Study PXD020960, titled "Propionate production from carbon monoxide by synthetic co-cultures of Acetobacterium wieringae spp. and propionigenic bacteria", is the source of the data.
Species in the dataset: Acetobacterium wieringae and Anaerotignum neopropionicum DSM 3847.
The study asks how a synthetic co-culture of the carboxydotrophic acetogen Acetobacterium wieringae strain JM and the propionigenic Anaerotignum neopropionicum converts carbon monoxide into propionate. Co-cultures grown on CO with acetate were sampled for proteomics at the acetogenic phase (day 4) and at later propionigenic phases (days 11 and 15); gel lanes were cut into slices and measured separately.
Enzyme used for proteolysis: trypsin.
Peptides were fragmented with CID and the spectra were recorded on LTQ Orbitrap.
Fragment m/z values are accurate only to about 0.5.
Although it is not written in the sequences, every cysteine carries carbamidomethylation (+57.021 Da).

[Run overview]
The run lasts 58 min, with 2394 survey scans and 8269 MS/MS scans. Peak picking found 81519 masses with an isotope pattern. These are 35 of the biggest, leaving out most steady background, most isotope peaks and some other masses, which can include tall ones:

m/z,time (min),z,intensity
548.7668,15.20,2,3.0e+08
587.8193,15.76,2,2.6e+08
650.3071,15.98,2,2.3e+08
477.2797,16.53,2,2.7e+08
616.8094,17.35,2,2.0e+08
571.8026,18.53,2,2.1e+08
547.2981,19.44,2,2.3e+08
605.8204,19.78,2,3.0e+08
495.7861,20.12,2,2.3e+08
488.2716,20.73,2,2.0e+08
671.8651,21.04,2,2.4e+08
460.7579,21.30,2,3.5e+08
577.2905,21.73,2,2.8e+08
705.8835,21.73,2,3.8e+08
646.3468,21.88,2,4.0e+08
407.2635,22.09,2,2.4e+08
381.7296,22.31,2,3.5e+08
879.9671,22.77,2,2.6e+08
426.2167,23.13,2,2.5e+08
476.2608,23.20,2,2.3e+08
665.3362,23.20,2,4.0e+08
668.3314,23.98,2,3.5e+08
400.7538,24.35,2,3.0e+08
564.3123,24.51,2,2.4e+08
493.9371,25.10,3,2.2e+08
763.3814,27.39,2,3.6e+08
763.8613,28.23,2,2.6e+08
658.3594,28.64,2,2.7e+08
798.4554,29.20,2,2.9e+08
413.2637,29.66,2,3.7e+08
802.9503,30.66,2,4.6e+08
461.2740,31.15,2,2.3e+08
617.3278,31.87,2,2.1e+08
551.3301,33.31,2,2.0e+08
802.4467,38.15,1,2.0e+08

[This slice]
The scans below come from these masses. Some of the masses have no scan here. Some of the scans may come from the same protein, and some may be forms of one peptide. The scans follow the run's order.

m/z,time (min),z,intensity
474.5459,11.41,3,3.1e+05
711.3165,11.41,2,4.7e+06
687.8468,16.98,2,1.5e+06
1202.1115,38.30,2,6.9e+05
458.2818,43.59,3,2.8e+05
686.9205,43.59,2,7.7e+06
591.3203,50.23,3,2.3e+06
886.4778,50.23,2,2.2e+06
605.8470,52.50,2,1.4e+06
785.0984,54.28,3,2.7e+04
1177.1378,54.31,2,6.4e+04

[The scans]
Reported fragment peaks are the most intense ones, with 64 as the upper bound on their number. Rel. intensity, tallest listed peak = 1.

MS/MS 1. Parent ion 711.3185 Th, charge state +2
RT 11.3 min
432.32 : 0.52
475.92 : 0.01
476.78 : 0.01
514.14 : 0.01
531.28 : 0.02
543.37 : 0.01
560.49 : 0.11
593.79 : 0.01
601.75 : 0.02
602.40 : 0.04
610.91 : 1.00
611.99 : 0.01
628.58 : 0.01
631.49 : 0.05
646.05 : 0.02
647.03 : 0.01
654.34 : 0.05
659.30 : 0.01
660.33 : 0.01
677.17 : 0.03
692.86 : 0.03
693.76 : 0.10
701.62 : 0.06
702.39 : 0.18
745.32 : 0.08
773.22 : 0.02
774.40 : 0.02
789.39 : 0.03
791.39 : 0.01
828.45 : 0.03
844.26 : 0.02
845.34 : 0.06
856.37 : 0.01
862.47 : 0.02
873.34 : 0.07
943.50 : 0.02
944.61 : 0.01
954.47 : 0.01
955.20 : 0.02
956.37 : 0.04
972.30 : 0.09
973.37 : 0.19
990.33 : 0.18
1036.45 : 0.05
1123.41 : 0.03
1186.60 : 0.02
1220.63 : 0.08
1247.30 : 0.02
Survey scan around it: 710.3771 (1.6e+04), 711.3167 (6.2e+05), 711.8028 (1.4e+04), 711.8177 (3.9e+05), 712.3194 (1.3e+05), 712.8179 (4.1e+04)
Sequence: NSPSYQNAQPCR, high
From: Putative nitroreductase TM1586 domain-containing protein (FXB42_02445, A0A5D0WWD1)
Annotated peaks:
432.32 : 0.52 <y3>
475.92 : 0.01 <?>
476.78 : 0.01 <?>
514.14 : 0.01 <?>
531.28 : 0.02 <?>
543.37 : 0.01 <?>
560.49 : 0.11 <y4>
593.79 : 0.01 <?>
601.75 : 0.02 <?>
602.40 : 0.04 <?>
610.91 : 1.00 <y10++>
611.99 : 0.01 <?>
628.58 : 0.01 <?>
631.49 : 0.05 <y5>
646.05 : 0.02 <?>
647.03 : 0.01 <?>
654.34 : 0.05 <y11++>
659.30 : 0.01 <?>
660.33 : 0.01 <?>
677.17 : 0.03 <b6>
692.86 : 0.03 <?>
693.76 : 0.10 <?>
701.62 : 0.06 <?>
702.39 : 0.18 <parent-H2O++>
745.32 : 0.08 <y6>
773.22 : 0.02 <?>
774.40 : 0.02 <?>
789.39 : 0.03 <?>
791.39 : 0.01 <?>
828.45 : 0.03 <?>
844.26 : 0.02 <?>
845.34 : 0.06 <b8-NH3>
856.37 : 0.01 <?>
862.47 : 0.02 <b8>
873.34 : 0.07 <y7>
943.50 : 0.02 <?>
944.61 : 0.01 <?>
954.47 : 0.01 <?>
955.20 : 0.02 <?>
956.37 : 0.04 <?>
972.30 : 0.09 <b9-H2O>
973.37 : 0.19 <b9-NH3>
990.33 : 0.18 <b9>
1036.45 : 0.05 <y8>
1123.41 : 0.03 <y9>
1186.60 : 0.02 <?>
1220.63 : 0.08 <y10>
1247.30 : 0.02 <?>

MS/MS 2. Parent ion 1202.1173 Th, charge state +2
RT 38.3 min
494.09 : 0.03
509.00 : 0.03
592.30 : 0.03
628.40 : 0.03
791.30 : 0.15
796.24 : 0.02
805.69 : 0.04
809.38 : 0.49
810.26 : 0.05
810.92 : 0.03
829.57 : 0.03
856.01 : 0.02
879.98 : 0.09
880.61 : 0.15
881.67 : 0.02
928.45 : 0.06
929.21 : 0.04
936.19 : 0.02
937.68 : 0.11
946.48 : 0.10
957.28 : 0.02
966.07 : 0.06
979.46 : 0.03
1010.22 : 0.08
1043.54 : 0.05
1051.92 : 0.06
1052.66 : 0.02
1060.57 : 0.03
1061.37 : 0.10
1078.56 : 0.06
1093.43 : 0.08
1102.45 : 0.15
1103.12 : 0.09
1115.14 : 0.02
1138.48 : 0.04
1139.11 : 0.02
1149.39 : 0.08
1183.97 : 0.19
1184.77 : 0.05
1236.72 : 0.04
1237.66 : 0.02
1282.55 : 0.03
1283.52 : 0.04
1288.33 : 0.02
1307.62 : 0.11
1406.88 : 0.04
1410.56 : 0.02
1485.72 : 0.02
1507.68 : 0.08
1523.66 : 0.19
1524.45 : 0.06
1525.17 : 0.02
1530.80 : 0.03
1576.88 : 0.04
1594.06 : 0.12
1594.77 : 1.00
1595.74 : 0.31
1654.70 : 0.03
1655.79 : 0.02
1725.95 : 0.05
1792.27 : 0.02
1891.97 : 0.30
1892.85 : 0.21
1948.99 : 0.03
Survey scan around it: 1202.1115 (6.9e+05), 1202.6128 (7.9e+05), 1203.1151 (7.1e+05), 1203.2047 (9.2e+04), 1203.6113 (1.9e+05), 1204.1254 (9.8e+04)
Sequence: unknown

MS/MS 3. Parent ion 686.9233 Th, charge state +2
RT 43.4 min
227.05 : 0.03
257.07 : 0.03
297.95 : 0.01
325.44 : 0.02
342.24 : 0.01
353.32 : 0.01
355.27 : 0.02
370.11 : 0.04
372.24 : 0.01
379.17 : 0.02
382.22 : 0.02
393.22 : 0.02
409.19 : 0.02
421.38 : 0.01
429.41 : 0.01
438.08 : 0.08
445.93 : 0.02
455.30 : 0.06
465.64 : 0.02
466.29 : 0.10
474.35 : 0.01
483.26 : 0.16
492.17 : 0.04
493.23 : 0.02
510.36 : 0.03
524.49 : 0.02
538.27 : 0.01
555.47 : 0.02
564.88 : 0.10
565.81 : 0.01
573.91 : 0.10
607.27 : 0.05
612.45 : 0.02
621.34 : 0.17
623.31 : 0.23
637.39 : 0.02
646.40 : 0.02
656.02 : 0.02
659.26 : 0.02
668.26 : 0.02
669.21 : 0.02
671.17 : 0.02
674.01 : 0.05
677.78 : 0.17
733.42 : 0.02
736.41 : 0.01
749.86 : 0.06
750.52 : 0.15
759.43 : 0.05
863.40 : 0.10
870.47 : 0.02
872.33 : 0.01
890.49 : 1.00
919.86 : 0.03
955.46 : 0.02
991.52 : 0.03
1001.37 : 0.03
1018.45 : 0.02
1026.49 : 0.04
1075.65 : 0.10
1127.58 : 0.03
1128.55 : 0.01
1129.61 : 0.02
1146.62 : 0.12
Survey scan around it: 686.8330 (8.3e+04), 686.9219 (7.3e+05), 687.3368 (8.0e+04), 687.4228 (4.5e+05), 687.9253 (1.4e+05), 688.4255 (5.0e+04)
Sequence: LLAGQPGIIQHLL, high
From: Putative nitroreductase TM1586 domain-containing protein (FXB42_02445, A0A5D0WWD1)
Annotated peaks:
227.05 : 0.03 <?>
257.07 : 0.03 <?>
297.95 : 0.01 <?>
325.44 : 0.02 <?>
342.24 : 0.01 <?>
353.32 : 0.01 <?>
355.27 : 0.02 <?>
370.11 : 0.04 <?>
372.24 : 0.01 <?>
379.17 : 0.02 <?>
382.22 : 0.02 <y3>
393.22 : 0.02 <?>
409.19 : 0.02 <?>
421.38 : 0.01 <?>
429.41 : 0.01 <?>
438.08 : 0.08 <?>
445.93 : 0.02 <y8++>
455.30 : 0.06 <a5>
465.64 : 0.02 <?>
466.29 : 0.10 <b5-NH3>
474.35 : 0.01 <?>
483.26 : 0.16 <b5>
492.17 : 0.04 <y4-H2O>
493.23 : 0.02 <?>
510.36 : 0.03 <y4>
524.49 : 0.02 <?>
538.27 : 0.01 <?>
555.47 : 0.02 <?>
564.88 : 0.10 <b11++>
565.81 : 0.01 <?>
573.91 : 0.10 <y11++>
607.27 : 0.05 <?>
612.45 : 0.02 <?>
621.34 : 0.17 <b12++>
623.31 : 0.23 <y5>
637.39 : 0.02 <b7>
646.40 : 0.02 <?>
656.02 : 0.02 <?>
659.26 : 0.02 <?>
668.26 : 0.02 <?>
669.21 : 0.02 <?>
671.17 : 0.02 <?>
674.01 : 0.05 <?>
677.78 : 0.17 <parent-H2O++>
733.42 : 0.02 <?>
736.41 : 0.01 <?>
749.86 : 0.06 <?>
750.52 : 0.15 <b8>
759.43 : 0.05 <?>
863.40 : 0.10 <b9>
870.47 : 0.02 <?>
872.33 : 0.01 <?>
890.49 : 1.00 <y8>
919.86 : 0.03 <?>
955.46 : 0.02 <?>
991.52 : 0.03 <b10>
1001.37 : 0.03 <?>
1018.45 : 0.02 <y9>
1026.49 : 0.04 <?>
1075.65 : 0.10 <y10>
1127.58 : 0.03 <?>
1128.55 : 0.01 <?>
1129.61 : 0.02 <?>
1146.62 : 0.12 <y11>

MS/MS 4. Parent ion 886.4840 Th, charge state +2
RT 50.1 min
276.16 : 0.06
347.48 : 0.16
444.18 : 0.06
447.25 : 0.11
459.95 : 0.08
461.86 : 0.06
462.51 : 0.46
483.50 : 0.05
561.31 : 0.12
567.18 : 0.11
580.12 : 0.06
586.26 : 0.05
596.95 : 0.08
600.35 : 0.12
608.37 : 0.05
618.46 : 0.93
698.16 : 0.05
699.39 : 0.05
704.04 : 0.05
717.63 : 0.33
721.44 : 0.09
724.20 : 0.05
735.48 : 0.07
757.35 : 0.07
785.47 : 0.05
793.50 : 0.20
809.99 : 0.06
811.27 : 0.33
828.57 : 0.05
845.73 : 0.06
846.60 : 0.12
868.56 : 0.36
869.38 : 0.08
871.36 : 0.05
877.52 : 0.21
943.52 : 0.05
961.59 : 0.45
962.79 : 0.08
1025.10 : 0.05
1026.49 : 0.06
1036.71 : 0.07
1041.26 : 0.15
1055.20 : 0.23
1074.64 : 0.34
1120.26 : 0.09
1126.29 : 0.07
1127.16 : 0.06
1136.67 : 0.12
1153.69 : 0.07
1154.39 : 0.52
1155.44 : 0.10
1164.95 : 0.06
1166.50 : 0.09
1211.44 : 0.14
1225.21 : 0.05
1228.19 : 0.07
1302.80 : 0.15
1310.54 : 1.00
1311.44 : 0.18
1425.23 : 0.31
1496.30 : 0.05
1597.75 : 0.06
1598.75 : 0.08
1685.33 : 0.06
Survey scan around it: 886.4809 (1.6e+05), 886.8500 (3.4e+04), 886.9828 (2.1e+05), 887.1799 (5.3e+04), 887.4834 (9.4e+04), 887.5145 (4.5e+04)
Sequence: AIALTDLIDEVGVDATR, fairly high
From: Arginine--tRNA ligase (argS, A0A1F2PLS1)
Annotated peaks:
276.16 : 0.06 <y2>
347.48 : 0.16 <y3>
444.18 : 0.06 <?>
447.25 : 0.11 <?>
459.95 : 0.08 <?>
461.86 : 0.06 <?>
462.51 : 0.46 <y4>
483.50 : 0.05 <?>
561.31 : 0.12 <y5>
567.18 : 0.11 <b6-H2O>
580.12 : 0.06 <?>
586.26 : 0.05 <?>
596.95 : 0.08 <?>
600.35 : 0.12 <y6-H2O>
608.37 : 0.05 <?>
618.46 : 0.93 <y6>
698.16 : 0.05 <?>
699.39 : 0.05 <?>
704.04 : 0.05 <?>
717.63 : 0.33 <y7>
721.44 : 0.09 <?>
724.20 : 0.05 <?>
735.48 : 0.07 <?>
757.35 : 0.07 <?>
785.47 : 0.05 <?>
793.50 : 0.20 <b8-H2O>
809.99 : 0.06 <?>
811.27 : 0.33 <?>
828.57 : 0.05 <y8-H2O>
845.73 : 0.06 <?>
846.60 : 0.12 <y8>
868.56 : 0.36 <?>
869.38 : 0.08 <?>
871.36 : 0.05 <?>
877.52 : 0.21 <parent-H2O++>
943.52 : 0.05 <y9-H2O>
961.59 : 0.45 <y9>
962.79 : 0.08 <?>
1025.10 : 0.05 <?>
1026.49 : 0.06 <?>
1036.71 : 0.07 <?>
1041.26 : 0.15 <?>
1055.20 : 0.23 <?>
1074.64 : 0.34 <y10>
1120.26 : 0.09 <?>
1126.29 : 0.07 <?>
1127.16 : 0.06 <?>
1136.67 : 0.12 <b11-H2O>
1153.69 : 0.07 <?>
1154.39 : 0.52 <?>
1155.44 : 0.10 <?>
1164.95 : 0.06 <?>
1166.50 : 0.09 <?>
1211.44 : 0.14 <?>
1225.21 : 0.05 <?>
1228.19 : 0.07 <?>
1302.80 : 0.15 <y12>
1310.54 : 1.00 <b13>
1311.44 : 0.18 <b13 iso1>
1425.23 : 0.31 <?>
1496.30 : 0.05 <?>
1597.75 : 0.06 <b16>
1598.75 : 0.08 <b16 iso1>
1685.33 : 0.06 <?>

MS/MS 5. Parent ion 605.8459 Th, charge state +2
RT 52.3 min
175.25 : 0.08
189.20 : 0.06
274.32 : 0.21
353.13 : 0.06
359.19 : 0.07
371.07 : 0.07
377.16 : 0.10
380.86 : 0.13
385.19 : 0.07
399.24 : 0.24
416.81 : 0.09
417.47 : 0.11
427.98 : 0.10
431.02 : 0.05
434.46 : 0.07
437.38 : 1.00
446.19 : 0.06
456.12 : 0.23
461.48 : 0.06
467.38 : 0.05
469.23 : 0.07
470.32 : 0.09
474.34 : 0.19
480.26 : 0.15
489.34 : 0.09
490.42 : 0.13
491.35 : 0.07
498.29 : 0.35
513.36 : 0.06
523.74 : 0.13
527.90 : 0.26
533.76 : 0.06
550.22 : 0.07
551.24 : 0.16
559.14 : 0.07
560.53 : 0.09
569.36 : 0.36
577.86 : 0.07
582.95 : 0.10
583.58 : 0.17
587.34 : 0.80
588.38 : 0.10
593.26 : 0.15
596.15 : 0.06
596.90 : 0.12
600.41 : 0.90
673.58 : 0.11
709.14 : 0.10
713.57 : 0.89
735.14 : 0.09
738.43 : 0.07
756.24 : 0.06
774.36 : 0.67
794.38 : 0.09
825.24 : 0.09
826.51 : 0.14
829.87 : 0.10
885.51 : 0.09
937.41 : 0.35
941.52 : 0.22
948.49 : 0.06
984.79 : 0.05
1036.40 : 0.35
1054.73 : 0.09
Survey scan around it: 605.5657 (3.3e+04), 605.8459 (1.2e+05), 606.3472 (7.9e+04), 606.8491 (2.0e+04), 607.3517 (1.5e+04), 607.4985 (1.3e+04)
Sequence: GVLDLLYYVR, high
From: Putative nitroreductase TM1586 domain-containing protein (FXB42_02445, A0A5D0WWD1)
Annotated peaks:
175.25 : 0.08 <y1>
189.20 : 0.06 <?>
274.32 : 0.21 <y2>
353.13 : 0.06 <?>
359.19 : 0.07 <?>
371.07 : 0.07 <?>
377.16 : 0.10 <?>
380.86 : 0.13 <?>
385.19 : 0.07 <b4>
399.24 : 0.24 <?>
416.81 : 0.09 <?>
417.47 : 0.11 <?>
427.98 : 0.10 <?>
431.02 : 0.05 <?>
434.46 : 0.07 <?>
437.38 : 1.00 <y3>
446.19 : 0.06 <?>
456.12 : 0.23 <?>
461.48 : 0.06 <?>
467.38 : 0.05 <?>
469.23 : 0.07 <?>
470.32 : 0.09 <a5>
474.34 : 0.19 <?>
480.26 : 0.15 <b5-H2O>
489.34 : 0.09 <?>
490.42 : 0.13 <?>
491.35 : 0.07 <?>
498.29 : 0.35 <b5>
513.36 : 0.06 <?>
523.74 : 0.13 <?>
527.90 : 0.26 <y8++>
533.76 : 0.06 <?>
550.22 : 0.07 <?>
551.24 : 0.16 <?>
559.14 : 0.07 <?>
560.53 : 0.09 <?>
569.36 : 0.36 <?>
577.86 : 0.07 <?>
582.95 : 0.10 <?>
583.58 : 0.17 <?>
587.34 : 0.80 <?>
588.38 : 0.10 <?>
593.26 : 0.15 <b6-H2O>
596.15 : 0.06 <?>
596.90 : 0.12 <parent-H2O++>
600.41 : 0.90 <y4>
673.58 : 0.11 <?>
709.14 : 0.10 <?>
713.57 : 0.89 <y5>
735.14 : 0.09 <?>
738.43 : 0.07 <?>
756.24 : 0.06 <?>
774.36 : 0.67 <b7>
794.38 : 0.09 <?>
825.24 : 0.09 <?>
826.51 : 0.14 <y6>
829.87 : 0.10 <?>
885.51 : 0.09 <?>
937.41 : 0.35 <b8>
941.52 : 0.22 <y7>
948.49 : 0.06 <?>
984.79 : 0.05 <?>
1036.40 : 0.35 <b9>
1054.73 : 0.09 <y8>

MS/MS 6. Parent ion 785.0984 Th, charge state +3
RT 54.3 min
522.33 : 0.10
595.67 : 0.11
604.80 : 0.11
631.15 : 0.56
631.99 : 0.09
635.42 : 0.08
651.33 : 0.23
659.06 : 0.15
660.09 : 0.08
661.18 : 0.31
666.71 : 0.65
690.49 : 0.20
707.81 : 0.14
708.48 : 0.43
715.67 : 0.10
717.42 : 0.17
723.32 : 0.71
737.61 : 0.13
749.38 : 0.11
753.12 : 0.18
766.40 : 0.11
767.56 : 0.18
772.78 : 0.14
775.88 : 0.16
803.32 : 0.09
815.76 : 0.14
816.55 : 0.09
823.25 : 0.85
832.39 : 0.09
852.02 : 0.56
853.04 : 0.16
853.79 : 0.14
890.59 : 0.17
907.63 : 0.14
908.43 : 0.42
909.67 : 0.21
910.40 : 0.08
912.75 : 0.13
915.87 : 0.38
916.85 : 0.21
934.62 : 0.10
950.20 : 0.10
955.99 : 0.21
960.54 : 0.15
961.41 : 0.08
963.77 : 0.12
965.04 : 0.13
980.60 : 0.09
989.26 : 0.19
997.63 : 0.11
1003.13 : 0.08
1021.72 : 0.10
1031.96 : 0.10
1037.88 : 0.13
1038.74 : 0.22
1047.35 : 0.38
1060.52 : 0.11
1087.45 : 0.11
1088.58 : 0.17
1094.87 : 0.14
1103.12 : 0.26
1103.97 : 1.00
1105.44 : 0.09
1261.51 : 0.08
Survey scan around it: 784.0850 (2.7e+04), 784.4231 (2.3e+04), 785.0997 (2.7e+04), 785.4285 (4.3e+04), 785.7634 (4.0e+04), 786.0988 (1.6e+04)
Sequence: IPTNTPITPAALAAIEAGEDFLK, fairly high
From: ATP-dependent sacrificial sulfur transferase LarE (larE, A0ABY6HDM3)
Annotated peaks:
522.33 : 0.10 <y4>
595.67 : 0.11 <?>
604.80 : 0.11 <?>
631.15 : 0.56 <b13++>
631.99 : 0.09 <?>
635.42 : 0.08 <?>
651.33 : 0.23 <y5>
659.06 : 0.15 <?>
660.09 : 0.08 <?>
661.18 : 0.31 <?>
666.71 : 0.65 <b14++>
690.49 : 0.20 <?>
707.81 : 0.14 <?>
708.48 : 0.43 <y6>
715.67 : 0.10 <?>
717.42 : 0.17 <?>
723.32 : 0.71 <b15++>
737.61 : 0.13 <b7>
749.38 : 0.11 <?>
753.12 : 0.18 <?>
766.40 : 0.11 <?>
767.56 : 0.18 <?>
772.78 : 0.14 <?>
775.88 : 0.16 <?>
803.32 : 0.09 <?>
815.76 : 0.14 <?>
816.55 : 0.09 <?>
823.25 : 0.85 <b17++>
832.39 : 0.09 <?>
852.02 : 0.56 <b18++>
853.04 : 0.16 <?>
853.79 : 0.14 <?>
890.59 : 0.17 <?>
907.63 : 0.14 <?>
908.43 : 0.42 <y8>
909.67 : 0.21 <?>
910.40 : 0.08 <?>
912.75 : 0.13 <?>
915.87 : 0.38 <?>
916.85 : 0.21 <?>
934.62 : 0.10 <?>
950.20 : 0.10 <?>
955.99 : 0.21 <?>
960.54 : 0.15 <?>
961.41 : 0.08 <?>
963.77 : 0.12 <?>
965.04 : 0.13 <?>
980.60 : 0.09 <?>
989.26 : 0.19 <?>
997.63 : 0.11 <?>
1003.13 : 0.08 <?>
1021.72 : 0.10 <y20++ or y9>
1031.96 : 0.10 <?>
1037.88 : 0.13 <?>
1038.74 : 0.22 <?>
1047.35 : 0.38 <b21++>
1060.52 : 0.11 <?>
1087.45 : 0.11 <?>
1088.58 : 0.17 <?>
1094.87 : 0.14 <?>
1103.12 : 0.26 <?>
1103.97 : 1.00 <b22++>
1105.44 : 0.09 <?>
1261.51 : 0.08 <?>

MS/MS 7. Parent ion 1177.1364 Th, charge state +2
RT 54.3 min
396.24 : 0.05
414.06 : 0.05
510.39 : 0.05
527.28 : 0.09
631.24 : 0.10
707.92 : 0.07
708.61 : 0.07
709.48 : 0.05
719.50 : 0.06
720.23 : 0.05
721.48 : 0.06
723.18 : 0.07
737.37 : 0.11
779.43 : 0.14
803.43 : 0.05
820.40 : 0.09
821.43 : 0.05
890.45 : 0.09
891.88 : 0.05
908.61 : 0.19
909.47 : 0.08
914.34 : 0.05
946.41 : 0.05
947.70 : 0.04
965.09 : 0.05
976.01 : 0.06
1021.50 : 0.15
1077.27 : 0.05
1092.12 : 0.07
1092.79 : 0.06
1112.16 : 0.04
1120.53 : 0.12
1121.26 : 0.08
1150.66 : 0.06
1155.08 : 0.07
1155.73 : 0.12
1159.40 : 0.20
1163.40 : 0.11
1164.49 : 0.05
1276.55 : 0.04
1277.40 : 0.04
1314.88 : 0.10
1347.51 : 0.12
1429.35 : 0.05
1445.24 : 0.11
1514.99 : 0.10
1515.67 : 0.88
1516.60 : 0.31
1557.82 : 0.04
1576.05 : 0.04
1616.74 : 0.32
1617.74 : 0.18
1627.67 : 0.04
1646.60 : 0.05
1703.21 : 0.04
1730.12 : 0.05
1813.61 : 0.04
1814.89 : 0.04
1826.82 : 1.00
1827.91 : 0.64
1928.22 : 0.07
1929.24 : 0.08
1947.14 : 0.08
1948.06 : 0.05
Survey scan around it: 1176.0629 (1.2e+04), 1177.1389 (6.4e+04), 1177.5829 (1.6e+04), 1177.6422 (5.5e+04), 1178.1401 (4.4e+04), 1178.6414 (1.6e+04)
Sequence: IPTNTPITPAALAAIEAGEDFLK, high
From: ATP-dependent sacrificial sulfur transferase LarE (larE, A0ABY6HDM3)
Annotated peaks:
396.24 : 0.05 <?>
414.06 : 0.05 <?>
510.39 : 0.05 <b5-NH3>
527.28 : 0.09 <b5>
631.24 : 0.10 <?>
707.92 : 0.07 <?>
708.61 : 0.07 <?>
709.48 : 0.05 <?>
719.50 : 0.06 <b7-H2O>
720.23 : 0.05 <b7-NH3>
721.48 : 0.06 <?>
723.18 : 0.07 <?>
737.37 : 0.11 <b7>
779.43 : 0.14 <y7>
803.43 : 0.05 <?>
820.40 : 0.09 <b8-H2O>
821.43 : 0.05 <?>
890.45 : 0.09 <y8-H2O>
891.88 : 0.05 <?>
908.61 : 0.19 <y8>
909.47 : 0.08 <y8 iso1>
914.34 : 0.05 <?>
946.41 : 0.05 <?>
947.70 : 0.04 <?>
965.09 : 0.05 <?>
976.01 : 0.06 <?>
1021.50 : 0.15 <y9>
1077.27 : 0.05 <?>
1092.12 : 0.07 <?>
1092.79 : 0.06 <?>
1112.16 : 0.04 <?>
1120.53 : 0.12 <y22++>
1121.26 : 0.08 <?>
1150.66 : 0.06 <?>
1155.08 : 0.07 <?>
1155.73 : 0.12 <?>
1159.40 : 0.20 <?>
1163.40 : 0.11 <y11>
1164.49 : 0.05 <y11 iso1>
1276.55 : 0.04 <y12>
1277.40 : 0.04 <?>
1314.88 : 0.10 <b14-H2O>
1347.51 : 0.12 <y13>
1429.35 : 0.05 <?>
1445.24 : 0.11 <?>
1514.99 : 0.10 <?>
1515.67 : 0.88 <y15>
1516.60 : 0.31 <y15 iso1>
1557.82 : 0.04 <b16-NH3>
1576.05 : 0.04 <?>
1616.74 : 0.32 <y16>
1617.74 : 0.18 <y16 iso1>
1627.67 : 0.04 <?>
1646.60 : 0.05 <?>
1703.21 : 0.04 <?>
1730.12 : 0.05 <?>
1813.61 : 0.04 <?>
1814.89 : 0.04 <b19-NH3>
1826.82 : 1.00 <y18>
1827.91 : 0.64 <y18 iso1>
1928.22 : 0.07 <?>
1929.24 : 0.08 <?>
1947.14 : 0.08 <b20>
1948.06 : 0.05 <b20 iso1>

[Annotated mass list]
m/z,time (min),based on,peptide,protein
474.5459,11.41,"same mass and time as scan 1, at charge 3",NSPSYQNAQPCR,Putative nitroreductase TM1586 domain-containing protein (A0A5D0WWD1)
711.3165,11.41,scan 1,NSPSYQNAQPCR,Putative nitroreductase TM1586 domain-containing protein (A0A5D0WWD1)
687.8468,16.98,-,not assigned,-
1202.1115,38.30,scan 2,not assigned,-
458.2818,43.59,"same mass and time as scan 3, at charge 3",LLAGQPGIIQHLL,Putative nitroreductase TM1586 domain-containing protein (A0A5D0WWD1)
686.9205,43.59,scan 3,LLAGQPGIIQHLL,Putative nitroreductase TM1586 domain-containing protein (A0A5D0WWD1)
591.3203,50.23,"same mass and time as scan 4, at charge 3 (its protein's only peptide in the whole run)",AIALTDLIDEVGVDATR,argS (rests on one peptide)
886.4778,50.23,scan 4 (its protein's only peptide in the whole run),AIALTDLIDEVGVDATR,argS (rests on one peptide)
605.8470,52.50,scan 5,GVLDLLYYVR,Putative nitroreductase TM1586 domain-containing protein (A0A5D0WWD1)
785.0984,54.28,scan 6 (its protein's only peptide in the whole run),IPTNTPITPAALAAIEAGEDFLK,larE (rests on one peptide)
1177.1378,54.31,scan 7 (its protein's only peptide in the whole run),IPTNTPITPAALAAIEAGEDFLK,larE (rests on one peptide)

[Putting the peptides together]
- Scans 1, 3 and 5: 3 peptides of Putative nitroreductase TM1586 domain-containing protein (FXB42_02445, A0A5D0WWD1). These scans cover residues 127-139 and 206-227 of its 291 residues.